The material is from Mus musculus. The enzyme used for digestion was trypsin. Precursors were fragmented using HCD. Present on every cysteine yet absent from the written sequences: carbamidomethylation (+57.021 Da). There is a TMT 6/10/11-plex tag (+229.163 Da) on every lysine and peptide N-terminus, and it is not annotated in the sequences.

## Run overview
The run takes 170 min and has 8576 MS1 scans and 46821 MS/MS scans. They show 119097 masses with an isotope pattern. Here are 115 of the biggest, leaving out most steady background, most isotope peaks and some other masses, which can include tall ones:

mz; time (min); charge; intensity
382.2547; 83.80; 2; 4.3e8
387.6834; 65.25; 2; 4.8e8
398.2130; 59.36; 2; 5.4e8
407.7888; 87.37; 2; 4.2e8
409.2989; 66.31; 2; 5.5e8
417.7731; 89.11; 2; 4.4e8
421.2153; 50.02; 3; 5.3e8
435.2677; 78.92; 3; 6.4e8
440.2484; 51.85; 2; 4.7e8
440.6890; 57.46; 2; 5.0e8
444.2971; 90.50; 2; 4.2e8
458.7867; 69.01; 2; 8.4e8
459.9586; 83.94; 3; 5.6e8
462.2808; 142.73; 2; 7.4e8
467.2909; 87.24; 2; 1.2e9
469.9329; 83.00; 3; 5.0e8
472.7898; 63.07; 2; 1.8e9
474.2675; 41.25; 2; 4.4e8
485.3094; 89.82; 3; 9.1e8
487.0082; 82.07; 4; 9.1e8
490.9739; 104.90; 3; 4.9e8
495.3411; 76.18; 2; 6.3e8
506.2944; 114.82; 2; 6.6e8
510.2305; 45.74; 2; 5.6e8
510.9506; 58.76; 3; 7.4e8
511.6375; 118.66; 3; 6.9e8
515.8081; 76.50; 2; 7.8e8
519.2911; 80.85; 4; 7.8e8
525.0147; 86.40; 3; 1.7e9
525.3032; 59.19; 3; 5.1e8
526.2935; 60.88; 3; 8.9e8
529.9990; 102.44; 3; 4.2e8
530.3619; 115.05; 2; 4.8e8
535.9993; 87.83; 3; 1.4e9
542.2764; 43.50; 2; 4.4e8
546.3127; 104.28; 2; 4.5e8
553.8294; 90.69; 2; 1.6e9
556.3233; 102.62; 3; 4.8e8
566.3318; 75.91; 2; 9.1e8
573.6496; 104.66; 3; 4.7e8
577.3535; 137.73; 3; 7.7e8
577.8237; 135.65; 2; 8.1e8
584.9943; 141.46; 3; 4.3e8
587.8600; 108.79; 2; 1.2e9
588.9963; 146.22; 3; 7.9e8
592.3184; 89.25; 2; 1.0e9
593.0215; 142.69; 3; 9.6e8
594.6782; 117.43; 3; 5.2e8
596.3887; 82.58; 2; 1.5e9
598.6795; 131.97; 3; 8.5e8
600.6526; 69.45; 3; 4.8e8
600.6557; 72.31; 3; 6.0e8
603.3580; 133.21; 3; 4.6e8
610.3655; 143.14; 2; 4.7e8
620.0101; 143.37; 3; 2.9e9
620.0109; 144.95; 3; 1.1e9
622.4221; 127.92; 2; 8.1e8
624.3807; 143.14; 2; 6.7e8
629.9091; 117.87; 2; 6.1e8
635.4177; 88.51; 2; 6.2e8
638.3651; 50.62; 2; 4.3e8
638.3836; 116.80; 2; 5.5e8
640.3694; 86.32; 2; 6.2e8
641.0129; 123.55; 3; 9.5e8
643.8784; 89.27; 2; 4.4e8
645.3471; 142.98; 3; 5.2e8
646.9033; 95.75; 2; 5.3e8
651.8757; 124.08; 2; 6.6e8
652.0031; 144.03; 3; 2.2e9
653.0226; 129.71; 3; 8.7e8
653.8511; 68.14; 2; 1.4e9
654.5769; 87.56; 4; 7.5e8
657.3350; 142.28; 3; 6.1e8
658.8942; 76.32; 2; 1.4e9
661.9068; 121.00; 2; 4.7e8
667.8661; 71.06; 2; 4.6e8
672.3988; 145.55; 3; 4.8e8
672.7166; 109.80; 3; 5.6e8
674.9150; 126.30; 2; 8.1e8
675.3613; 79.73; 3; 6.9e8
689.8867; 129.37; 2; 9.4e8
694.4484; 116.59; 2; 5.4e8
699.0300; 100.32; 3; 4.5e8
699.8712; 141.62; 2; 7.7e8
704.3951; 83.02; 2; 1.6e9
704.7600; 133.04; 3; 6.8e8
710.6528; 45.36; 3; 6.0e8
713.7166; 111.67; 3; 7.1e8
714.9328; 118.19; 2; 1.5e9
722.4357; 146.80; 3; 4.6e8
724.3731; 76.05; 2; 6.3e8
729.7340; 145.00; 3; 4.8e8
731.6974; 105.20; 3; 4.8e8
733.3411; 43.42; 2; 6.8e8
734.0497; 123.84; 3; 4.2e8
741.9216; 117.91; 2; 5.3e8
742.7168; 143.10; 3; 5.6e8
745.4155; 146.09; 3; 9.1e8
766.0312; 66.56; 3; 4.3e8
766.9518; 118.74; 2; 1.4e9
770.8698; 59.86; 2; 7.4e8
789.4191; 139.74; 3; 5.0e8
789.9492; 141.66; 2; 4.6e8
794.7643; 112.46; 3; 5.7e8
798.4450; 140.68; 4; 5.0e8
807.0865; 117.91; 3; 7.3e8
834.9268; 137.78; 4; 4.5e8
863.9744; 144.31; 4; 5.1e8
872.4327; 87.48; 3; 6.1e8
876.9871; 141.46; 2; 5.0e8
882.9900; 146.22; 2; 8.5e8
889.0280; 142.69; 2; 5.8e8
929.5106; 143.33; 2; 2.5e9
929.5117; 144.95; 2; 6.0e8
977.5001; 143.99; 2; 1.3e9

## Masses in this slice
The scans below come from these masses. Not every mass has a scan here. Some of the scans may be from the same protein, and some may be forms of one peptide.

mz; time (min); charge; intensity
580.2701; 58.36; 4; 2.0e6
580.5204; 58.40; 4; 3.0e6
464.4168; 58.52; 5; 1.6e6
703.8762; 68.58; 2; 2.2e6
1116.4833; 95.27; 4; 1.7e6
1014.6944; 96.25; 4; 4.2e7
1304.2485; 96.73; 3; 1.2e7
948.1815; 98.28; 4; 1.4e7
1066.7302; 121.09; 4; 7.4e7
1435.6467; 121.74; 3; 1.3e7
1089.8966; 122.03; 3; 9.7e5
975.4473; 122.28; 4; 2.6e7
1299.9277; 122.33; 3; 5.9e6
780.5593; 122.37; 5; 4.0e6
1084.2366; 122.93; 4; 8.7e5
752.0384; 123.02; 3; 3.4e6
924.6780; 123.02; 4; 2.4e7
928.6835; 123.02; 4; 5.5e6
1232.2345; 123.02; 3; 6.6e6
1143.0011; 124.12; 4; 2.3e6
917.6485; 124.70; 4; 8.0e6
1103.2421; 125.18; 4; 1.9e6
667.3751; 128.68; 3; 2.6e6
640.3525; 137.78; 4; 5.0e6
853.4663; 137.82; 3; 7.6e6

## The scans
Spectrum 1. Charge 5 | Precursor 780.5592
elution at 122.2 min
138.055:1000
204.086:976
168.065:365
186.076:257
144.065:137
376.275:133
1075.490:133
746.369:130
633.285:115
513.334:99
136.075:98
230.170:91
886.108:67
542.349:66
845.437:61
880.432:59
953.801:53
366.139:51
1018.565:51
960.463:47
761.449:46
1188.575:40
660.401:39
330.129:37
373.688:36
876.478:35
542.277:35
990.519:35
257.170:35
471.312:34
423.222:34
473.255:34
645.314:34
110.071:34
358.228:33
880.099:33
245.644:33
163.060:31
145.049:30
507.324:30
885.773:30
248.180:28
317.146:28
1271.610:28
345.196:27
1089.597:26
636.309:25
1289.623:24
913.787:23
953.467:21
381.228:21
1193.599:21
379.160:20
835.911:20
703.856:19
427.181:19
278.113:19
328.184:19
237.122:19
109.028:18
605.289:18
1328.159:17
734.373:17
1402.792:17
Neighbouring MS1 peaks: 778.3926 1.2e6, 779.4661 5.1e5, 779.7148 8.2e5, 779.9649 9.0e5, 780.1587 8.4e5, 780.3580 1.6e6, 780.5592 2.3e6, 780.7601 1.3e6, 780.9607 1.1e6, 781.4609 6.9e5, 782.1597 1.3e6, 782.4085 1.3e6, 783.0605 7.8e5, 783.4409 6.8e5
Fragment assignments: y1 +K at 376.275 | y2 +H at 513.334 | y2^2+ at 257.170 | y3 +F at 660.401 | y4 +T at 761.449 | y4^2+ at 381.228 | y5 +D at 876.478 | y6 +N at 990.519 | y10^2+ at 734.373 | b1 +D at 345.196 | b2 +Q at 473.255 | b3 +C at 633.285 | b4 +I at 746.369 | b5 +V at 845.437 | b6 +D at 960.463 | b7 +D at 1075.490 | b8 +I at 1188.575 | b9 +T at 1289.623 | b9-18 at 1271.610 | a3 at 605.289 | oxonium HexNAc fragment at 138.055 | oxonium HexNAc fragment at 144.065 | oxonium HexNAc-2H2O at 168.065 | oxonium HexNAc-H2O at 186.076 | oxonium HexNAc at 204.086 | oxonium HexHexNAc at 366.139 | Y0^3+ at 885.773 | Y1^3+ at 953.467 | Y0^2+ at 1328.159 | internal-YN at 278.113 | internal-IVD at 328.184 | internal-VDD at 330.129 | internal-TYN at 379.160 | Imm-H at 110.071 | Imm-Y at 136.075 | cleaved tag at 230.170 | Y0^3+ isotope at 886.108 | Y1^3+ isotope at 953.801
Possible identities: {"DQCIVDDITYNVNDTFHK with an N-glycan of about 1241 Da, composition not settled, taking the precursor as the M+2 isotope peak": "90%"}
From: Fibronectin (Fn1, P11276)

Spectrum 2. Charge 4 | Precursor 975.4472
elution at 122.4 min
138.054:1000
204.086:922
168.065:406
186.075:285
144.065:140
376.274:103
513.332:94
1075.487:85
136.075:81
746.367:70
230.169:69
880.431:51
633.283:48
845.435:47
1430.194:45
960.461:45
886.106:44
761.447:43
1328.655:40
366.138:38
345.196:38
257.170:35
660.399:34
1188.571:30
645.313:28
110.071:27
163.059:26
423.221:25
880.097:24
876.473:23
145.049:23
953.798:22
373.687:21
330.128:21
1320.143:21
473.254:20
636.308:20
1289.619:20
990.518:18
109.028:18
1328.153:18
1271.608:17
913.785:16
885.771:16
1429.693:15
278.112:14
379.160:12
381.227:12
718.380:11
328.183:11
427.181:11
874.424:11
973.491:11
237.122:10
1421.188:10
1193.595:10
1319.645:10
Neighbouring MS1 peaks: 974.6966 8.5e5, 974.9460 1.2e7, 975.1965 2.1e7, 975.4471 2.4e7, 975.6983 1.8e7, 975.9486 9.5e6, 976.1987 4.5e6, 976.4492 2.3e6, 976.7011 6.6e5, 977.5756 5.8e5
Fragment assignments: y1 +K at 376.274 | y2 +H at 513.332 | y2^2+ at 257.170 | y3 +F at 660.399 | y4 +T at 761.447 | y4^2+ at 381.227 | y5 +D at 876.473 | y6 +N at 990.518 | b1 +D at 345.196 | b2 +Q at 473.254 | b3 +C at 633.283 | b4 +I at 746.367 | b5 +V at 845.435 | b6 +D at 960.461 | b7 +D at 1075.487 | b8 +I at 1188.571 | b9 +T at 1289.619 | y6-17 at 973.491 | b9-18 at 1271.608 | oxonium HexNAc fragment at 138.054 | oxonium HexNAc fragment at 144.065 | oxonium HexNAc-2H2O at 168.065 | oxonium HexNAc-H2O at 186.075 | oxonium HexNAc at 204.086 | oxonium HexHexNAc at 366.138 | Y0^3+ at 885.771 | Y0^2+ at 1328.153 | Y1^2+ at 1429.693 | internal-YN at 278.112 | internal-IVD at 328.183 | internal-VDD at 330.128 | internal-TYN at 379.160 | Imm-H at 110.071 | Imm-Y at 136.075 | cleaved tag at 230.169 | Y0^3+ isotope at 886.106 | Y0^2+ isotope at 1328.655 | Y1^2+ isotope at 1430.194
Possible identities: {"DQCIVDDITYNVNDTFHK plus an N-glycan near 1241 Da; its composition is open, taking the precursor as the M+2 isotope peak": "90%"}
From: Fibronectin (Fn1, P11276)

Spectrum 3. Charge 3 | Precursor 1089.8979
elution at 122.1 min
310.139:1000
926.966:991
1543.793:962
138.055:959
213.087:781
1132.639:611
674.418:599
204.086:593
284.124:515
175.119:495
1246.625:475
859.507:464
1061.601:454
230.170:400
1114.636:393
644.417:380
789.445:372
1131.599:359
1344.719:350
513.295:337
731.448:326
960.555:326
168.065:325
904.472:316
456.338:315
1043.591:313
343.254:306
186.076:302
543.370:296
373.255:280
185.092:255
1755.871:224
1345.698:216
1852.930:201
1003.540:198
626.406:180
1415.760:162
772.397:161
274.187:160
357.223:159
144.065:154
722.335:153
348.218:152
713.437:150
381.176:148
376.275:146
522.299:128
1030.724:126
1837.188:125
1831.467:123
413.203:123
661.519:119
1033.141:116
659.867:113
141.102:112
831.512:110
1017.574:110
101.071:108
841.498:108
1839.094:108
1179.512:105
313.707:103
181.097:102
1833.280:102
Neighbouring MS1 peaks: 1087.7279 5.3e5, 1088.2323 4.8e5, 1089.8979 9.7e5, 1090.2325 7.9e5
Fragment assignments: y1 +R at 175.119 | y2 +V at 274.187 | y3 +V at 373.255 | y6 +TSI at 674.418 | y7 +D at 789.445 | y8 +D at 904.472 | y9 +V at 1003.540 | y10 +Q at 1131.599 | y11 +D at 1246.625 | y12 +V at 1345.698 | y14 +PT at 1543.793 | y14^2+ at 772.397 | y16 +PD at 1755.871 | y17 +P at 1852.930 | y17^2+ at 926.966 | b1 +I at 343.254 | b2 +L at 456.338 | b3 +S at 543.370 | b4 +T at 644.417 | b5 +S at 731.448 | b6 +Q at 859.507 | b7 +T at 960.555 | b8 +T at 1061.601 | b9 +A at 1132.639 | b11 +PD at 1344.719 | b12 +A at 1415.760 | b4-18 at 626.406 | b5-18 at 713.437 | b6-18 at 841.498 | b8-18 at 1043.591 | b9-18 at 1114.636 | a6 at 831.512 | internal-PD-28 at 185.092 | internal-PD at 213.087 | internal-APD at 284.124 | internal-PPD at 310.139 | internal-PDAP at 381.176 | internal-DPTV at 413.203 | Imm-Q at 101.071 | cleaved tag at 230.170
Possible identities: {"ILSTSQTTAPDAPPDPTVDQVDDTSIVVR": "99%"}
From: Fibronectin (Fn1, P11276)

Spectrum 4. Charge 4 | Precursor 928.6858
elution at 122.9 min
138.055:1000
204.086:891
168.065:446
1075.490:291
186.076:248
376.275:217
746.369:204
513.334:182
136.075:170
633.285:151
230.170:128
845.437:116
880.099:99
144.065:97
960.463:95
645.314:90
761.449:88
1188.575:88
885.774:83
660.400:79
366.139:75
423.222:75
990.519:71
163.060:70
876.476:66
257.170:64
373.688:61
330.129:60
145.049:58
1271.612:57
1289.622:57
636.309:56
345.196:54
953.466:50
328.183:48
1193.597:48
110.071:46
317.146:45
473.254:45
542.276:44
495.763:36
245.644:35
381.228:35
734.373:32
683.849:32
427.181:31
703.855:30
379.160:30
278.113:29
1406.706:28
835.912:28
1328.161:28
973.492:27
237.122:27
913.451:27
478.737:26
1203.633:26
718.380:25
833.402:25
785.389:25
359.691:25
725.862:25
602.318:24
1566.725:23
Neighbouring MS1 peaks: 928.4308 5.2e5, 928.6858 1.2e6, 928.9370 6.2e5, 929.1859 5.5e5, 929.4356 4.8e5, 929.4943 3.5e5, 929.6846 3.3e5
Fragment assignments: y1 +K at 376.275 | y2 +H at 513.334 | y2^2+ at 257.170 | y3 +F at 660.400 | y4 +T at 761.449 | y4^2+ at 381.228 | y5 +D at 876.476 | y6 +N at 990.519 | y6^2+ at 495.763 | y8 +NV at 1203.633 | y8^2+ at 602.318 | y9^2+ +Y at 683.849 | y10^2+ +T at 734.373 | b1 +D at 345.196 | b2 +Q at 473.254 | b3 +C at 633.285 | b4 +I at 746.369 | b5 +V at 845.437 | b6 +D at 960.463 | b7 +D at 1075.490 | b8 +I at 1188.575 | b9 +T at 1289.622 | b11 +YN at 1566.725 | y6-17 at 973.492 | y10-17^2+ at 725.862 | b9-18 at 1271.612 | oxonium HexNAc fragment at 138.055 | oxonium HexNAc fragment at 144.065 | oxonium HexNAc-2H2O at 168.065 | oxonium HexNAc-H2O at 186.076 | oxonium HexNAc at 204.086 | oxonium HexHexNAc at 366.139 | Y0^3+ at 885.774 | Y1^3+ at 953.466 | Y0^2+ at 1328.161 | internal-YN at 278.113 | internal-IVD at 328.183 | internal-VDD at 330.129 | internal-TYN at 379.160 | Imm-H at 110.071 | Imm-Y at 136.075 | cleaved tag at 230.170
Possible identities: {"DQCIVDDITYNVNDTFHK carrying about 1054 Da of N-glycan of unsettled composition, taking the precursor as the M+2 isotope peak": "90%"}
From: Fibronectin (Fn1, P11276)

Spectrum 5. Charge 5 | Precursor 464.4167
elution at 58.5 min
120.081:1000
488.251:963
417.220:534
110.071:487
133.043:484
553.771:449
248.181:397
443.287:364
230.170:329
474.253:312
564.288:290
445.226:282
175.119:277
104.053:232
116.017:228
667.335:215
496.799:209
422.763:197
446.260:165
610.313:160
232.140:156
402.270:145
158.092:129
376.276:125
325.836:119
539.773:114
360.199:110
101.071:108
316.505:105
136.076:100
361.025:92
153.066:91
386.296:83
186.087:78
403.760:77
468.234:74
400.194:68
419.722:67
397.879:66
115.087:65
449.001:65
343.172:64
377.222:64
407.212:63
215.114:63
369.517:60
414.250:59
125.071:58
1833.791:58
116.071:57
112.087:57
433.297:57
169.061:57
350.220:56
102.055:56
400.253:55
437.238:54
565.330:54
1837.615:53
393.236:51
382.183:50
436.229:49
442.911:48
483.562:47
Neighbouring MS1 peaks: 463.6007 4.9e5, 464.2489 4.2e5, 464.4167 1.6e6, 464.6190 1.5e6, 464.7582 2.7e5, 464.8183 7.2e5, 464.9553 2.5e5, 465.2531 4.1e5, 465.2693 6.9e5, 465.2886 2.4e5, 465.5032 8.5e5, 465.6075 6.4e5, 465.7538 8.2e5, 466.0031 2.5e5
Fragment assignments: y1 +R at 175.119 | y2 +G at 232.140 | y3 +Q at 360.199 | y4 +G at 417.220 | y5 +F at 564.288 | b5^2+ at 419.722 | b6^2+ +H at 488.251 | b6^3+ at 325.836 | b7^2+ +M at 553.771 | b7^3+ at 369.517 | b8^2+ +L at 610.313 | b8^3+ at 407.212 | b9^2+ +N at 667.335 | b9^3+ at 445.226 | y1-17 at 158.092 | y2-17 at 215.114 | y3-17 at 343.172 | y4-17 at 400.194 | internal-GQ at 186.087 | Imm-Q at 101.071 | Imm-E at 102.055 | Imm-M at 104.053 | Imm-H at 110.071 | Imm-R-17 at 112.087 | Imm-F at 120.081 | Imm-C(cam) at 133.043 | cleaved tag at 230.170
Possible identities: {"RHEEGHMLNCTCFGQGR": "99%"}
From: Fibronectin (Fn1, P11276)

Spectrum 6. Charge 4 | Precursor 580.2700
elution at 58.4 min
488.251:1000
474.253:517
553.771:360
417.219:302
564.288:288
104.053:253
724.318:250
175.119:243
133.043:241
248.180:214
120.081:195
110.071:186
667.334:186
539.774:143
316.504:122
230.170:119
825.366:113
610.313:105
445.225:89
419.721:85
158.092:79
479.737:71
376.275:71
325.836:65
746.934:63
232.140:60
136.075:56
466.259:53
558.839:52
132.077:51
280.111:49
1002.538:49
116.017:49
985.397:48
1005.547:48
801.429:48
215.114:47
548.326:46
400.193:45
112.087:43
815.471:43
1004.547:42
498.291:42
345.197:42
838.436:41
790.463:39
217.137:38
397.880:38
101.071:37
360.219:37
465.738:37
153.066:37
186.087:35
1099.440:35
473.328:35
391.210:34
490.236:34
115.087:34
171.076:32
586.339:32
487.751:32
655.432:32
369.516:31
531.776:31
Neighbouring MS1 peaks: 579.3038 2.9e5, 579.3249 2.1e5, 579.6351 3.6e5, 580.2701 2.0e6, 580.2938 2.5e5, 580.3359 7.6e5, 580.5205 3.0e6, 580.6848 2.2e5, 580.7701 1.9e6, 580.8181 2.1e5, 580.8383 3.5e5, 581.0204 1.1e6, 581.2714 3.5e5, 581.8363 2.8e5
Same neutral mass as scan 5, in a different charge state and at about the same time. Shared peaks include that scan's b7^3+, b8^2+, b9^2+, b9^3+, y1, y2, y4 and y5.
Fragment assignments: y1 +R at 175.119 | y2 +G at 232.140 | y4 +GQ at 417.219 | y5 +F at 564.288 | y6 +C at 724.318 | y7 +T at 825.366 | y8 +C at 985.397 | y9 +N at 1099.440 | b4^2+ at 391.210 | b5 +G at 838.436 | b5^2+ at 419.721 | b6^2+ +H at 488.251 | b6^3+ at 325.836 | b7^2+ +M at 553.771 | b7^3+ at 369.516 | b8^2+ +L at 610.313 | b9^2+ +N at 667.334 | b9^3+ at 445.225 | y1-17 at 158.092 | y2-17 at 215.114 | y4-17 at 400.193 | b6-17^2+ at 479.737 | internal-GQ at 186.087 | Imm-Q at 101.071 | Imm-M at 104.053 | Imm-H at 110.071 | Imm-R-17 at 112.087 | Imm-F at 120.081 | Imm-C(cam) at 133.043 | cleaved tag at 230.170
Possible identities: {"RHEEGHMLNCTCFGQGR": "99%"}
From: Fibronectin (Fn1, P11276)

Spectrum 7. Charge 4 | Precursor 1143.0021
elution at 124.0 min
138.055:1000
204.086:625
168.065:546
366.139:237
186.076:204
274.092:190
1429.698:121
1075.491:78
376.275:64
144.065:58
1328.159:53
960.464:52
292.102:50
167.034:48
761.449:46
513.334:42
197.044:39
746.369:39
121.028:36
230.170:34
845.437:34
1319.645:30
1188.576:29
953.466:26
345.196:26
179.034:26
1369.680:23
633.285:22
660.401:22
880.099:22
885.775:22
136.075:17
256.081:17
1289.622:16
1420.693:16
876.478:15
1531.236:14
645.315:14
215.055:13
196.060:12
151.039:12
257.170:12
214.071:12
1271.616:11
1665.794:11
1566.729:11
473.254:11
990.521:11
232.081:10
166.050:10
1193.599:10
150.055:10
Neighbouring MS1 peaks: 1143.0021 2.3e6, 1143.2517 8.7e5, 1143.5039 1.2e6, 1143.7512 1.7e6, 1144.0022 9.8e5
Fragment assignments: y1 +K at 376.275 | y2 +H at 513.334 | y2^2+ at 257.170 | y3 +F at 660.401 | y4 +T at 761.449 | y5 +D at 876.478 | y6 +N at 990.521 | b1 +D at 345.196 | b2 +Q at 473.254 | b3 +C at 633.285 | b4 +I at 746.369 | b5 +V at 845.437 | b6 +D at 960.464 | b7 +D at 1075.491 | b8 +I at 1188.576 | b9 +T at 1289.622 | b11 +YN at 1566.729 | b12 +V at 1665.794 | b9-18 at 1271.616 | oxonium HexNAc fragment at 138.055 | oxonium HexNAc fragment at 144.065 | oxonium HexNAc-2H2O at 168.065 | oxonium HexNAc-H2O at 186.076 | oxonium HexNAc at 204.086 | oxonium NeuAc-H2O at 274.092 | oxonium NeuAc at 292.102 | oxonium HexHexNAc at 366.139 | Y0^3+ at 885.775 | Y1^3+ at 953.466 | Y0^2+ at 1328.159 | Y1^2+ at 1429.698 | Y2^2+ at 1531.236 | Imm-Y at 136.075 | cleaved tag at 230.170
Possible identities: {"DQCIVDDITYNVN[Glycan:HexNAc4Hex5NeuAc1]DTFHK": "90%"}
From: Fibronectin (Fn1, P11276)

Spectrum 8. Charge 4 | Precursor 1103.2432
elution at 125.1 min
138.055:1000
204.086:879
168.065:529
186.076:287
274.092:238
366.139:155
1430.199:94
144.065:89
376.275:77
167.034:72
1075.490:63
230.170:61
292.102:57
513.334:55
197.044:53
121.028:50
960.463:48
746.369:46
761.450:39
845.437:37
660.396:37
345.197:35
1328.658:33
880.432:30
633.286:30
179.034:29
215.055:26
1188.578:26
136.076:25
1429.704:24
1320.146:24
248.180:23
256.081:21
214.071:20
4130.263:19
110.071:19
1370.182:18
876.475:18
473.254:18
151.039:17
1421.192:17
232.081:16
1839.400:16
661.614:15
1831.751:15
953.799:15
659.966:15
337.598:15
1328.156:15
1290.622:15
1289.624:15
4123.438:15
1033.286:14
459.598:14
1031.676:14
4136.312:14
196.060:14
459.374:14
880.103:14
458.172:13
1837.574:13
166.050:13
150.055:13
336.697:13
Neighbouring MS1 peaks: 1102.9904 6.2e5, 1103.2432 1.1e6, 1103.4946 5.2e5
Fragment assignments: y1 +K at 376.275 | y2 +H at 513.334 | y3 +F at 660.396 | y4 +T at 761.450 | y5 +D at 876.475 | b1 +D at 345.197 | b2 +Q at 473.254 | b3 +C at 633.286 | b4 +I at 746.369 | b5 +V at 845.437 | b6 +D at 960.463 | b7 +D at 1075.490 | b8 +I at 1188.578 | b9 +T at 1289.624 | oxonium HexNAc fragment at 138.055 | oxonium HexNAc fragment at 144.065 | oxonium HexNAc-2H2O at 168.065 | oxonium HexNAc-H2O at 186.076 | oxonium HexNAc at 204.086 | oxonium HexHexNAc at 366.139 | Y0^2+ at 1328.156 | Y1^2+ at 1429.704 | Imm-H at 110.071 | Imm-Y at 136.076 | cleaved tag at 230.170 | b9 isotope at 1290.622 | Y0^2+ isotope at 1328.658
Possible identities: {"DQCIVDDITYNVNDTFHK, glycosylated (about 1753 Da of glycan, composition uncertain), taking the precursor as the M+2 isotope peak": "90%"}
From: Fibronectin (Fn1, P11276)

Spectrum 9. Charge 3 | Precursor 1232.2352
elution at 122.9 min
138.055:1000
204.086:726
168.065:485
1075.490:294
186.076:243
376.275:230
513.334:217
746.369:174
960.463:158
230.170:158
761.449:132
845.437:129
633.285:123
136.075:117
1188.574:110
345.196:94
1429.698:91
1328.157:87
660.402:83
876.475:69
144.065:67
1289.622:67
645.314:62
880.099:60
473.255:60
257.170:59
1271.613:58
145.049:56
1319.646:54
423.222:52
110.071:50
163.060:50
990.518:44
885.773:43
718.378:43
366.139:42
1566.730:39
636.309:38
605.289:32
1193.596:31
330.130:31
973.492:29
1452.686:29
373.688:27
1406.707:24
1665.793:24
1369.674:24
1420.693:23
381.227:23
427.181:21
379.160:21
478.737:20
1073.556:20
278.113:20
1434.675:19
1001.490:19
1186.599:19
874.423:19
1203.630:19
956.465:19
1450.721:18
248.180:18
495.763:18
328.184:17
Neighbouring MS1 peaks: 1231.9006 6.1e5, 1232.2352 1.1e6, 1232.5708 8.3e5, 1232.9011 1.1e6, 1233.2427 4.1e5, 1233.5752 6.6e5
Fragment assignments: y1 +K at 376.275 | y2 +H at 513.334 | y2^2+ at 257.170 | y3 +F at 660.402 | y4 +T at 761.449 | y4^2+ at 381.227 | y5 +D at 876.475 | y6 +N at 990.518 | y6^2+ at 495.763 | y8 +NV at 1203.630 | b1 +D at 345.196 | b2 +Q at 473.255 | b3 +C at 633.285 | b4 +I at 746.369 | b5 +V at 845.437 | b6 +D at 960.463 | b7 +D at 1075.490 | b8 +I at 1188.574 | b9 +T at 1289.622 | b10 +Y at 1452.686 | b11 +N at 1566.730 | b12 +V at 1665.793 | y6-17 at 973.492 | y8-17 at 1186.599 | y10-17 at 1450.721 | b9-18 at 1271.613 | b10-18 at 1434.675 | a3 at 605.289 | a4 at 718.378 | oxonium HexNAc fragment at 138.055 | oxonium HexNAc fragment at 144.065 | oxonium HexNAc-2H2O at 168.065 | oxonium HexNAc-H2O at 186.076 | oxonium HexNAc at 204.086 | oxonium HexHexNAc at 366.139 | Y0^3+ at 885.773 | Y0^2+ at 1328.157 | Y1^2+ at 1429.698 | internal-YN at 278.113 | internal-IVD at 328.184 | internal-VDD at 330.130 | internal-TYN at 379.160 | Imm-H at 110.071 | Imm-Y at 136.075 | cleaved tag at 230.170
Possible identities: {"DQCIVDDITYNVNDTFHK carrying about 1038 Da of N-glycan of unsettled composition, taking the precursor as the M+1 isotope peak": "90%"}
From: Fibronectin (Fn1, P11276)

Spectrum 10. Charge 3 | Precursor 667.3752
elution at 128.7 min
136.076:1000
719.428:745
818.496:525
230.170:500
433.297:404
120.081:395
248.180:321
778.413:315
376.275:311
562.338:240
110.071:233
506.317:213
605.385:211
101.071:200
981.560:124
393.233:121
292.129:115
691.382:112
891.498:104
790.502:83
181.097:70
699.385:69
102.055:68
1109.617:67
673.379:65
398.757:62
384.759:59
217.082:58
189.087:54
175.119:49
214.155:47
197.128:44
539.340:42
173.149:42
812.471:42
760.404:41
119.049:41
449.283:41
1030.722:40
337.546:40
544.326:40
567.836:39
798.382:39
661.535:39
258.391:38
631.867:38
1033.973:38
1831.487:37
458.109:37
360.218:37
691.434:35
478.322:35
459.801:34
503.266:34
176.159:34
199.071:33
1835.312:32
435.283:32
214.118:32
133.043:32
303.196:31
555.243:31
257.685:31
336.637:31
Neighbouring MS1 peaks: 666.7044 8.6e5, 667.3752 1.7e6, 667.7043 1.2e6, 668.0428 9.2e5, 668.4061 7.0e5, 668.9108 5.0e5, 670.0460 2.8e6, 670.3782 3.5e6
Fragment assignments: y1 +K at 376.275 | y2 +G at 433.297 | y3 +E at 562.338 | y4 +E at 691.382 | y5 +S at 778.413 | y6 +I at 891.498 | b1 +Y at 393.233 | b2 +I at 506.317 | b3 +V at 605.385 | b4 +N at 719.428 | b5 +V at 818.496 | b6 +Y at 981.560 | b7 +Q at 1109.617 | y3-18 at 544.326 | y5-18 at 760.404 | a2 at 478.322 | a4 at 691.434 | a5 at 790.502 | internal-SE-28 at 189.087 | internal-SE-18 at 199.071 | internal-VN at 214.118 | internal-SE at 217.082 | internal-YQ at 292.129 | Imm-Q at 101.071 | Imm-E at 102.055 | Imm-Y at 136.076 | cleaved tag at 230.170
Possible identities: {"YIVNVYQISEEGK": "99%"}
From: Fibronectin (Fn1, P11276)

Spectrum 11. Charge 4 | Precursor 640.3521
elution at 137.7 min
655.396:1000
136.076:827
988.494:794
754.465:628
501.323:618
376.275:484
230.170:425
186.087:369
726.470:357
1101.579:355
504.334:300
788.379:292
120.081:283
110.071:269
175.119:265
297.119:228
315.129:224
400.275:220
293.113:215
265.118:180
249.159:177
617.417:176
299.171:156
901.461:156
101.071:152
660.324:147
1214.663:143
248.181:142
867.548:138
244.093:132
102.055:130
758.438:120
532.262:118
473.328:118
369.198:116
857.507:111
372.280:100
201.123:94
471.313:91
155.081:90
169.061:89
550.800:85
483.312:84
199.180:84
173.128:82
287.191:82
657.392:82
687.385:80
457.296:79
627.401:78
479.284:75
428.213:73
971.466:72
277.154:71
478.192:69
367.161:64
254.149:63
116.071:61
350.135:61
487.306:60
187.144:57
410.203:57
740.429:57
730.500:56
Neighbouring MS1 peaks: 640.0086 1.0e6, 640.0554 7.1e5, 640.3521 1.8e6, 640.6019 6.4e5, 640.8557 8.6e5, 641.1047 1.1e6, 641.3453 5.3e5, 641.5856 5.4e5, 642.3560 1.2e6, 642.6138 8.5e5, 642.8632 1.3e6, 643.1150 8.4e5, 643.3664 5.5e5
Fragment assignments: y1 +R at 175.119 | y3 +GH at 369.198 | y4 +Y at 532.262 | y5 +Q at 660.324 | y6 +Q at 788.379 | y7 +I at 901.461 | y8 +S at 988.494 | y9 +I at 1101.579 | y10 +L at 1214.663 | b1 +G at 287.191 | b2 +L at 400.275 | b3 +T at 501.323 | b5 +PG at 655.396 | b6 +V at 754.465 | b7 +I at 867.548 | y8-17 at 971.466 | b3-18 at 483.312 | a2 at 372.280 | a3 at 473.328 | a5 at 627.401 | a6 at 726.470 | internal-PG at 155.081 | internal-IS-28 at 173.128 | internal-GQ at 186.087 | internal-IS at 201.123 | internal-IY-28 at 249.159 | internal-PGV at 254.149 | internal-YE-28 at 265.118 | internal-IY at 277.154 | internal-YE at 293.113 | internal-EGQ-18 at 297.119 | internal-GQL at 299.171 | internal-EGQ at 315.129 | internal-YEG at 350.135 | internal-EGQL at 428.213 | internal-YEGQ at 478.192 | Imm-Q at 101.071 | Imm-E at 102.055 | Imm-H at 110.071 | Imm-Y at 136.076 | cleaved tag at 230.170
Possible identities: {"GLTPGVIYEGQLISIQQYGHR": "99%"}
From: Fibronectin (Fn1, P11276)

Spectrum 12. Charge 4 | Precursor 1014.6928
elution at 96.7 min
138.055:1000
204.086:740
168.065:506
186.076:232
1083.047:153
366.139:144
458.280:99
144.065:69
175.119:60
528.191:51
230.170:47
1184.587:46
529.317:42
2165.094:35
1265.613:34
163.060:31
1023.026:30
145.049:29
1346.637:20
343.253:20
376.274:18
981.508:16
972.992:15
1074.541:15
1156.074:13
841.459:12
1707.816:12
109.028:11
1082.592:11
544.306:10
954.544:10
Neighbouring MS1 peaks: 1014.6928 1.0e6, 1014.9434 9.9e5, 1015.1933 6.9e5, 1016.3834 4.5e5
Fragment assignments: y1 +R at 175.119 | b1 +L at 343.253 | b2 +D at 458.280 | b3 +A at 529.317 | b6 +PTN at 841.459 | b7 +L at 954.544 | b8 +Q at 1082.592 | oxonium HexNAc fragment at 138.055 | oxonium HexNAc fragment at 144.065 | oxonium HexNAc-2H2O at 168.065 | oxonium HexNAc-H2O at 186.076 | oxonium HexNAc at 204.086 | oxonium HexHexNAc at 366.139 | oxonium Hex2HexNAc at 528.191 | Y0^2+ at 981.508 | Y1^2+ at 1083.047 | Y1+Fuc^2+ at 1156.074 | Y2^2+ at 1184.587 | Y3^2+ at 1265.613 | Y4^2+ at 1346.637 | Y1 at 2165.094 | cleaved tag at 230.170
Possible identities: {"LDAPTNLQFVN[Glycan:HexNAc4Hex7Fuc1]ETDR via the M+1 peak": "90%"}
From: Fibronectin (Fn1, P11276)

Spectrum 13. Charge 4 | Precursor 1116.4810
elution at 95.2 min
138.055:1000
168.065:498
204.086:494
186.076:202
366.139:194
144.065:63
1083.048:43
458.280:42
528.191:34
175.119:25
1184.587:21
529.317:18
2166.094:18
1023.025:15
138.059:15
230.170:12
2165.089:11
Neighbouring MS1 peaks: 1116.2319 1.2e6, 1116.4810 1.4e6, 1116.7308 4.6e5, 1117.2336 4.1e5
Fragment assignments: y1 +R at 175.119 | b2 +LD at 458.280 | b3 +A at 529.317 | oxonium HexNAc fragment at 138.055 | oxonium HexNAc fragment at 144.065 | oxonium HexNAc-2H2O at 168.065 | oxonium HexNAc-H2O at 186.076 | oxonium HexNAc at 204.086 | oxonium HexHexNAc at 366.139 | oxonium Hex2HexNAc at 528.191 | Y1^2+ at 1083.048 | Y2^2+ at 1184.587 | Y1 at 2165.089 | cleaved tag at 230.170 | Y1 isotope at 2166.094
Possible identities: {"LDAPTNLQFVNETDR with an N-glycan of about 2499 Da, composition not settled, taking the precursor as the M+2 isotope peak": "90%"}
From: Fibronectin (Fn1, P11276)

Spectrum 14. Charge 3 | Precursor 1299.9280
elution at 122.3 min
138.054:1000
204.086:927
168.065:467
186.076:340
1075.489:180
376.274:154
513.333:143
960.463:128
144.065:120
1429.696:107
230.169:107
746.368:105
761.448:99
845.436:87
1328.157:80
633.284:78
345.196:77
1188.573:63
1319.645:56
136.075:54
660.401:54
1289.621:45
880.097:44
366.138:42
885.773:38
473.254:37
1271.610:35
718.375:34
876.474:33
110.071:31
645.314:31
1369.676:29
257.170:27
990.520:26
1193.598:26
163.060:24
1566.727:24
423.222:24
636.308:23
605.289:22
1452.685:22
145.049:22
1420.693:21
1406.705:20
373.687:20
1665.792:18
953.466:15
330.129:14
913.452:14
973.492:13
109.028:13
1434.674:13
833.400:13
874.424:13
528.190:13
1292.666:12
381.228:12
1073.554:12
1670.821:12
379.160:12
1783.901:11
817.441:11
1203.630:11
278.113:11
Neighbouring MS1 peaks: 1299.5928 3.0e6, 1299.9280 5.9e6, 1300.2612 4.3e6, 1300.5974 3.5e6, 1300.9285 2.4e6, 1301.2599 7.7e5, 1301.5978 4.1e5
Fragment assignments: y1 +K at 376.274 | y2 +H at 513.333 | y2^2+ at 257.170 | y3 +F at 660.401 | y4 +T at 761.448 | y4^2+ at 381.228 | y5 +D at 876.474 | y6 +N at 990.520 | y8 +NV at 1203.630 | b1 +D at 345.196 | b2 +Q at 473.254 | b3 +C at 633.284 | b4 +I at 746.368 | b5 +V at 845.436 | b6 +D at 960.463 | b7 +D at 1075.489 | b8 +I at 1188.573 | b9 +T at 1289.621 | b10 +Y at 1452.685 | b11 +N at 1566.727 | b12 +V at 1665.792 | y6-17 at 973.492 | b9-18 at 1271.610 | b10-18 at 1434.674 | a3 at 605.289 | a4 at 718.375 | a5 at 817.441 | oxonium HexNAc fragment at 138.054 | oxonium HexNAc fragment at 144.065 | oxonium HexNAc-2H2O at 168.065 | oxonium HexNAc-H2O at 186.076 | oxonium HexNAc at 204.086 | oxonium HexHexNAc at 366.138 | oxonium Hex2HexNAc at 528.190 | Y0^3+ at 885.773 | Y1^3+ at 953.466 | Y0^2+ at 1328.157 | Y1^2+ at 1429.696 | internal-YN at 278.113 | internal-VDD at 330.129 | internal-TYN at 379.160 | Imm-H at 110.071 | Imm-Y at 136.075 | cleaved tag at 230.169
Possible identities: {"DQCIVDDITYNVNDTFHK carrying about 1241 Da of N-glycan of unsettled composition, taking the precursor as the M+1 isotope peak": "90%"}
From: Fibronectin (Fn1, P11276)

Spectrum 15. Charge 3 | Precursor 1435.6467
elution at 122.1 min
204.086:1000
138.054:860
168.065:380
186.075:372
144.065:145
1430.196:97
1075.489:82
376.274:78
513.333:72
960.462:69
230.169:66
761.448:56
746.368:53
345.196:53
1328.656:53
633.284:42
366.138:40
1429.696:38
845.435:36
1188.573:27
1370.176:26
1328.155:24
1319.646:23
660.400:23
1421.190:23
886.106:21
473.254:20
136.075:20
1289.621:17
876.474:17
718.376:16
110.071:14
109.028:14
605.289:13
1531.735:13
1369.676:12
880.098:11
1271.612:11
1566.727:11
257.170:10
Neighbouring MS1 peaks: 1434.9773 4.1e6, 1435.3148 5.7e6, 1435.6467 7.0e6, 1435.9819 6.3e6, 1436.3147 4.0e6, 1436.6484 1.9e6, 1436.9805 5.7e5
Fragment assignments: y1 +K at 376.274 | y2 +H at 513.333 | y2^2+ at 257.170 | y3 +F at 660.400 | y4 +T at 761.448 | y5 +D at 876.474 | b1 +D at 345.196 | b2 +Q at 473.254 | b3 +C at 633.284 | b4 +I at 746.368 | b5 +V at 845.435 | b6 +D at 960.462 | b7 +D at 1075.489 | b8 +I at 1188.573 | b9 +T at 1289.621 | b11 +YN at 1566.727 | b9-18 at 1271.612 | a3 at 605.289 | a4 at 718.376 | oxonium HexNAc fragment at 138.054 | oxonium HexNAc fragment at 144.065 | oxonium HexNAc-2H2O at 168.065 | oxonium HexNAc-H2O at 186.075 | oxonium HexNAc at 204.086 | oxonium HexHexNAc at 366.138 | Y0^2+ at 1328.155 | Y1^2+ at 1429.696 | Imm-H at 110.071 | Imm-Y at 136.075 | cleaved tag at 230.169 | Y0^2+ isotope at 1328.656 | Y1^2+ isotope at 1430.196
Possible identities: {"DQCIVDDITYNVNDTFHK plus an N-glycan near 1648 Da; its composition is open, taking the precursor as the M+2 isotope peak": "90%"}
From: Fibronectin (Fn1, P11276)

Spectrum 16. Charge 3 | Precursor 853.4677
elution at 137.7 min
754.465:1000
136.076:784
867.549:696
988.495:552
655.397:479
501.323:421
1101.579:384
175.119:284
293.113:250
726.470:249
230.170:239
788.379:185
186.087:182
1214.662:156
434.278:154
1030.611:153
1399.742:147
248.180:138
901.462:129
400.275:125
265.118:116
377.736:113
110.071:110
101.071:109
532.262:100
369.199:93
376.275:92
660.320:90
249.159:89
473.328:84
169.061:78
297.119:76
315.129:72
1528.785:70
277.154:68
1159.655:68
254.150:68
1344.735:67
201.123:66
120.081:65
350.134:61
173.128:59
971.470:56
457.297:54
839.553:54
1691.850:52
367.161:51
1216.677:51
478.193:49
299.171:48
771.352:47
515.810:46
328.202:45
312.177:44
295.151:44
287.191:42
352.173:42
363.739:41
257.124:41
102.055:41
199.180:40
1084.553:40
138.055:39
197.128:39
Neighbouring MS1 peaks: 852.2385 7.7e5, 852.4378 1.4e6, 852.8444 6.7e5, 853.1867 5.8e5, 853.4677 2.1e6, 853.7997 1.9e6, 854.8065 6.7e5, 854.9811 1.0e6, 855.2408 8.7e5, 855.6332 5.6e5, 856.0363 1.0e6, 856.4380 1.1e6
The same neutral mass as scan 11, in a different charge state and at about the same time. The peaks in common include that scan's y3, y4, y5, y6, y7, y8, y9 and y10.
Fragment assignments: y1 +R at 175.119 | y2 +H at 312.177 | y3 +G at 369.199 | y4 +Y at 532.262 | y5 +Q at 660.320 | y6 +Q at 788.379 | y7 +I at 901.462 | y8 +S at 988.495 | y9 +I at 1101.579 | y10 +L at 1214.662 | y12 +GQ at 1399.742 | y13 +E at 1528.785 | y14 +Y at 1691.850 | b1 +G at 287.191 | b2 +L at 400.275 | b3 +T at 501.323 | b5 +PG at 655.397 | b6 +V at 754.465 | b7 +I at 867.549 | b8 +Y at 1030.611 | b9 +E at 1159.655 | b10 +G at 1216.677 | b11 +Q at 1344.735 | y2-17 at 295.151 | y3-17 at 352.173 | y6-17 at 771.352 | y8-17 at 971.470 | y9-17 at 1084.553 | a3 at 473.328 | a6 at 726.470 | a7 at 839.553 | internal-IS-28 at 173.128 | internal-GQ at 186.087 | internal-IS at 201.123 | internal-IY-28 at 249.159 | internal-PGV at 254.150 | internal-QQ at 257.124 | internal-YE-28 at 265.118 | internal-IY at 277.154 | internal-YE at 293.113 | internal-EGQ-18 at 297.119 | internal-GQL at 299.171 | internal-EGQ at 315.129 | internal-YEG at 350.134 | internal-YEGQ at 478.193 | Imm-Q at 101.071 | Imm-E at 102.055 | Imm-H at 110.071 | Imm-Y at 136.076 | cleaved tag at 230.170
Possible identities: {"GLTPGVIYEGQLISIQQYGHR": "99%"}
From: Fibronectin (Fn1, P11276)

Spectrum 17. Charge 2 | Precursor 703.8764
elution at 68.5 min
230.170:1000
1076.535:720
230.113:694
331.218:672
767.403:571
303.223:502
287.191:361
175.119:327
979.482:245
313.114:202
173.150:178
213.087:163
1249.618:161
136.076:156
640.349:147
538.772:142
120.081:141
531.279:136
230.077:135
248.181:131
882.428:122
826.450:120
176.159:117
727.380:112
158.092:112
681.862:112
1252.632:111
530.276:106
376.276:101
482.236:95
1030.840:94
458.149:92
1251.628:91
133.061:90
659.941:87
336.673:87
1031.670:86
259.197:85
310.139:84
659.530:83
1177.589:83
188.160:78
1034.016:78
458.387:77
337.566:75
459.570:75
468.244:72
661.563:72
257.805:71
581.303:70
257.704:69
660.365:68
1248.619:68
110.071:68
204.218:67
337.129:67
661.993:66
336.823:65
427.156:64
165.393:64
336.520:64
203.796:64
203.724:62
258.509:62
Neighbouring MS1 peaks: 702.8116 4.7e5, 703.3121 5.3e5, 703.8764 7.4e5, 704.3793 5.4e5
Fragment assignments: y1 +R at 175.119 | y4 +SGY at 482.236 | y5 +V at 581.303 | y7 +SV at 767.403 | y8 +D at 882.428 | y9 +P at 979.482 | y10 +P at 1076.535 | y10^2+ at 538.772 | b1 +T at 331.218 | b4 +PPD at 640.349 | b5 +S at 727.380 | b6 +V at 826.450 | y1-17 at 158.092 | a1 at 303.223 | internal-PPD at 310.139 | Imm-Y at 136.076 | cleaved tag at 230.170
Possible identities: {"TPPDSVVSGYR": "99%"}
From: Fibronectin (Fn1, P11276)

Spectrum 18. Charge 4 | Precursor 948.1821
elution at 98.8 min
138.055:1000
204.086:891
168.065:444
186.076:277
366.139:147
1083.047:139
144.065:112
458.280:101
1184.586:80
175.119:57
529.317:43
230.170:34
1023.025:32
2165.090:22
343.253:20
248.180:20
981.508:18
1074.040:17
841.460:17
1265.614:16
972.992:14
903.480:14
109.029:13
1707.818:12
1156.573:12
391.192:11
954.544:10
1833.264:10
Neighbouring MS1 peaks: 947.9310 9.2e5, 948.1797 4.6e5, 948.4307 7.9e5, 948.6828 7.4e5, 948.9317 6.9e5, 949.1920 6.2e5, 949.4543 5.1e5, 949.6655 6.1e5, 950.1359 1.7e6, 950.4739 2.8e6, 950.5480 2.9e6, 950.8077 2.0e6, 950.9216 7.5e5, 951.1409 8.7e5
Fragment assignments: y1 +R at 175.119 | y3 +TD at 391.192 | b1 +L at 343.253 | b2 +D at 458.280 | b3 +A at 529.317 | b6 +PTN at 841.460 | b7 +L at 954.544 | oxonium HexNAc fragment at 138.055 | oxonium HexNAc fragment at 144.065 | oxonium HexNAc-2H2O at 168.065 | oxonium HexNAc-H2O at 186.076 | oxonium HexNAc at 204.086 | oxonium HexHexNAc at 366.139 | Y0^2+ at 981.508 | Y1^2+ at 1083.047 | Y2^2+ at 1184.586 | Y3^2+ at 1265.614 | Y1 at 2165.090 | cleaved tag at 230.170
Possible identities: {"LDAPTNLQFVN[Glycan:HexNAc5Hex5]ETDR via the M+2 peak": "90%"}
From: Fibronectin (Fn1, P11276)

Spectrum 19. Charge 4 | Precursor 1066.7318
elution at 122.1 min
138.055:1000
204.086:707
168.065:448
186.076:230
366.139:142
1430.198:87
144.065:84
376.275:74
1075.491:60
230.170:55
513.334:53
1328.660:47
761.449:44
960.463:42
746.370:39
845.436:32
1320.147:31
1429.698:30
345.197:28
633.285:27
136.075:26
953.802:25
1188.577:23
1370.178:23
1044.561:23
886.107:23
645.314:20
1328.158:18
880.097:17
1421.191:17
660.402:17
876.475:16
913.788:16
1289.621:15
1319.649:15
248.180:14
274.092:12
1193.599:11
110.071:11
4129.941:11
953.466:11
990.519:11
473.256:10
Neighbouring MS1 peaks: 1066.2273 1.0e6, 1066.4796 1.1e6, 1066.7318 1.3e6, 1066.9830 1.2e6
Fragment assignments: y1 +K at 376.275 | y2 +H at 513.334 | y3 +F at 660.402 | y4 +T at 761.449 | y5 +D at 876.475 | y6 +N at 990.519 | b1 +D at 345.197 | b2 +Q at 473.256 | b3 +C at 633.285 | b4 +I at 746.370 | b5 +V at 845.436 | b6 +D at 960.463 | b7 +D at 1075.491 | b8 +I at 1188.577 | b9 +T at 1289.621 | oxonium HexNAc fragment at 138.055 | oxonium HexNAc fragment at 144.065 | oxonium HexNAc-2H2O at 168.065 | oxonium HexNAc-H2O at 186.076 | oxonium HexNAc at 204.086 | oxonium HexHexNAc at 366.139 | Y1^3+ at 953.466 | Y0^2+ at 1328.158 | Y1^2+ at 1429.698 | Imm-H at 110.071 | Imm-Y at 136.075 | cleaved tag at 230.170 | Y1^3+ isotope at 953.802 | Y0^2+ isotope at 1328.660 | Y1^2+ isotope at 1430.198
Possible identities: {"DQCIVDDITYNVNDTFHK carrying about 1607 Da of N-glycan of unsettled composition, taking the precursor as the M+2 isotope peak": "90%"}
From: Fibronectin (Fn1, P11276)

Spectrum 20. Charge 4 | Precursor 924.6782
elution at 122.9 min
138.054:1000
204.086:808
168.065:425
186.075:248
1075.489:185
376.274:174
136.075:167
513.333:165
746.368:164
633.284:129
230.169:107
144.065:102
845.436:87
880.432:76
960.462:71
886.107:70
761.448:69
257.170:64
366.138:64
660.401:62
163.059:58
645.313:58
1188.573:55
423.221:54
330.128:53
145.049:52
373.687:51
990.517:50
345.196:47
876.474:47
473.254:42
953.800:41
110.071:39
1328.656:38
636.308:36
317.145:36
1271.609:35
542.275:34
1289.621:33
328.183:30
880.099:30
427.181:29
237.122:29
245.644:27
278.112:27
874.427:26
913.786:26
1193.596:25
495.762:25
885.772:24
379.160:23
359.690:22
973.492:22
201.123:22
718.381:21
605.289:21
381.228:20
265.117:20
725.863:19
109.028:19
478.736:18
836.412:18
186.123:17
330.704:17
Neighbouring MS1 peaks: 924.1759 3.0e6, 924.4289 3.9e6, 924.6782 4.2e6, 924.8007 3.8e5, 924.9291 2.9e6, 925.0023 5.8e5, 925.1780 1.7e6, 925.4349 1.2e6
Fragment assignments: none made
Possible identities: not identified

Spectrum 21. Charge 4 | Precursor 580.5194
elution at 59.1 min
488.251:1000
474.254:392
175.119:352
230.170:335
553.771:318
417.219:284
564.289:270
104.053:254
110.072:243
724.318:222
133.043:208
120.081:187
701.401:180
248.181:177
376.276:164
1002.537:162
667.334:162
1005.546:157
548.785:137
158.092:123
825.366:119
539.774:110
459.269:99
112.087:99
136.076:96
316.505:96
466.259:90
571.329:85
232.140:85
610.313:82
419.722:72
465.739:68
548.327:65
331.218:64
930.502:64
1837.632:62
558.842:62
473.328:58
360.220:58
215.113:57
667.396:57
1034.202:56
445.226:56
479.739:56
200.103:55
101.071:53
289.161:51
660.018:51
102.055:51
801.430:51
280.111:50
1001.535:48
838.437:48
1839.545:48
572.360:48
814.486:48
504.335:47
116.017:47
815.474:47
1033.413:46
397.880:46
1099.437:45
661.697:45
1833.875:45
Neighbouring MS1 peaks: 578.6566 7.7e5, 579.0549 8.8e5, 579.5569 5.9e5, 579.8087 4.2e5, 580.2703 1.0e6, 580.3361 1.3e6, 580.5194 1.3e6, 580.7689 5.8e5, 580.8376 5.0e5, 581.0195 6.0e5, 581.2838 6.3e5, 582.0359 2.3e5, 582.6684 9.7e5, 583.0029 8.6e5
Fragment assignments: y1 +R at 175.119 | y2 +G at 232.140 | y4 +GQ at 417.219 | y5 +F at 564.289 | y6 +C at 724.318 | y7 +T at 825.366 | y9 +NC at 1099.437 | b5 at 838.437 | b5^2+ at 419.722 | b6^2+ +H at 488.251 | b7^2+ +M at 553.771 | b8^2+ +L at 610.313 | b9^2+ +N at 667.334 | b9^3+ at 445.226 | y1-17 at 158.092 | y2-17 at 215.113 | b6-17^2+ at 479.739 | Imm-Q at 101.071 | Imm-E at 102.055 | Imm-M at 104.053 | Imm-H at 110.072 | Imm-R-17 at 112.087 | Imm-F at 120.081 | Imm-C(cam) at 133.043 | cleaved tag at 230.170
Possible identities: {"RHEEGHMLNCTCFGQGR via the M+1 peak": "99%"}
From: Fibronectin (Fn1, P11276)

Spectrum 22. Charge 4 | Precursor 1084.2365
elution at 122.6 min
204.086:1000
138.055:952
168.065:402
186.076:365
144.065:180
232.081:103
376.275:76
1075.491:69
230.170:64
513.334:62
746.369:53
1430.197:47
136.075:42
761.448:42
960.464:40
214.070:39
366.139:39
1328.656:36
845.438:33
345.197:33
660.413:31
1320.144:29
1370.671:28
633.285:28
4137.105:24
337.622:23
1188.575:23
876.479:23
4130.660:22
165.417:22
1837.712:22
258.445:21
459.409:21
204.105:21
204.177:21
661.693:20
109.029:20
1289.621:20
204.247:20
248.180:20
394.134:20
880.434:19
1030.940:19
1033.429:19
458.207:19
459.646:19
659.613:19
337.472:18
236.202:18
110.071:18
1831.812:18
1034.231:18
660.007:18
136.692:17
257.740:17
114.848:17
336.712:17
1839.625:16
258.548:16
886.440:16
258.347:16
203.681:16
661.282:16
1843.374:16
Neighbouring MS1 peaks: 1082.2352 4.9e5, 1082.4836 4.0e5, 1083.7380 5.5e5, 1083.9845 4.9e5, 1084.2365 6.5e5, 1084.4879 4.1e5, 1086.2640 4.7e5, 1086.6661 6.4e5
Fragment assignments: none made
Possible identities: unassigned

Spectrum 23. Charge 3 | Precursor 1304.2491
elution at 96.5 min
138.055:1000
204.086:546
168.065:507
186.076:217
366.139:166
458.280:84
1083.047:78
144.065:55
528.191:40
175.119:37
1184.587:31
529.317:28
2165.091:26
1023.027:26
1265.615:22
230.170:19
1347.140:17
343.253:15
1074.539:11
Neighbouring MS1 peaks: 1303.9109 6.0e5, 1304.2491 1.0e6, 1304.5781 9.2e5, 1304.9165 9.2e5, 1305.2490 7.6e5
Fragment assignments: y1 +R at 175.119 | b1 +L at 343.253 | b2 +D at 458.280 | b3 +A at 529.317 | oxonium HexNAc fragment at 138.055 | oxonium HexNAc fragment at 144.065 | oxonium HexNAc-2H2O at 168.065 | oxonium HexNAc-H2O at 186.076 | oxonium HexNAc at 204.086 | oxonium HexHexNAc at 366.139 | oxonium Hex2HexNAc at 528.191 | Y1^2+ at 1083.047 | Y2^2+ at 1184.587 | Y3^2+ at 1265.615 | Y1 at 2165.091 | cleaved tag at 230.170
Possible identities: {"LDAPTNLQFVN[Glycan:HexNAc4Hex7]ETDR via the M+2 peak": "90%"}
From: Fibronectin (Fn1, P11276)

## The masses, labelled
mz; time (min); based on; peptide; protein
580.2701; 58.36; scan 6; RHEEGHMLNCTCFGQGR; Fn1
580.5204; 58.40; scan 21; RHEEGHMLNCTCFGQGR via the M+1 peak; Fn1
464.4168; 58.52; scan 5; RHEEGHMLNCTCFGQGR; Fn1
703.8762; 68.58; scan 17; TPPDSVVSGYR; Fn1
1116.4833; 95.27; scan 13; LDAPTNLQFVNETDR plus an N-glycan near 2499 Da; its composition is open, taking the precursor as the M+2 isotope peak; Fn1
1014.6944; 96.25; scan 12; LDAPTNLQFVN[Glycan:HexNAc4Hex7Fuc1]ETDR via the M+1 peak; Fn1
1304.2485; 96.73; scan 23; LDAPTNLQFVN[Glycan:HexNAc4Hex7]ETDR via the M+2 peak; Fn1
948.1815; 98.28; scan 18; LDAPTNLQFVN[Glycan:HexNAc5Hex5]ETDR via the M+2 peak; Fn1
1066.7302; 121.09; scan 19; DQCIVDDITYNVNDTFHK plus an N-glycan near 1607 Da; its composition is open, taking the precursor as the M+2 isotope peak; Fn1
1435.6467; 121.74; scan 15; DQCIVDDITYNVNDTFHK carrying about 1648 Da of N-glycan of unsettled composition, taking the precursor as the M+2 isotope peak; Fn1
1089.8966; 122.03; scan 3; ILSTSQTTAPDAPPDPTVDQVDDTSIVVR; Fn1
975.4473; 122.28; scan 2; DQCIVDDITYNVNDTFHK plus an N-glycan near 1241 Da; its composition is open, taking the precursor as the M+2 isotope peak; Fn1
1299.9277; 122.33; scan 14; DQCIVDDITYNVNDTFHK with an N-glycan of about 1241 Da, composition not settled, taking the precursor as the M+1 isotope peak; Fn1
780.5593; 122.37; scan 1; DQCIVDDITYNVNDTFHK carrying about 1241 Da of N-glycan of unsettled composition, taking the precursor as the M+2 isotope peak; Fn1
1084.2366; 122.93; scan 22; unknown; -
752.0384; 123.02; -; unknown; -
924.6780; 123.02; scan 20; unknown; -
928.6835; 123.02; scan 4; DQCIVDDITYNVNDTFHK with an N-glycan of about 1054 Da, composition not settled, taking the precursor as the M+2 isotope peak; Fn1
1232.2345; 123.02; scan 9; DQCIVDDITYNVNDTFHK with an N-glycan of about 1038 Da, composition not settled, taking the precursor as the M+1 isotope peak; Fn1
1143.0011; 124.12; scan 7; DQCIVDDITYNVN[Glycan:HexNAc4Hex5NeuAc1]DTFHK; Fn1
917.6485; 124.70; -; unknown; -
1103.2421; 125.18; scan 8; DQCIVDDITYNVNDTFHK, glycosylated (about 1753 Da of glycan, composition uncertain), taking the precursor as the M+2 isotope peak; Fn1
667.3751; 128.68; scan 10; YIVNVYQISEEGK; Fn1
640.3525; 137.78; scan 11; GLTPGVIYEGQLISIQQYGHR; Fn1
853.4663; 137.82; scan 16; GLTPGVIYEGQLISIQQYGHR; Fn1

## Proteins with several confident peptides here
- Scans 1, 2, 3, 4, 5, 6, 7, 8, 9, 10, 11, 12, 13, 14, 15, 16, 17, 18, 19, 21 and 23: 7 peptides of Fibronectin (Fn1, P11276). These scans cover residues 516-550, 670-690, 785-797, 801-829, 927-937 and 996-1010 of its 2477 residues.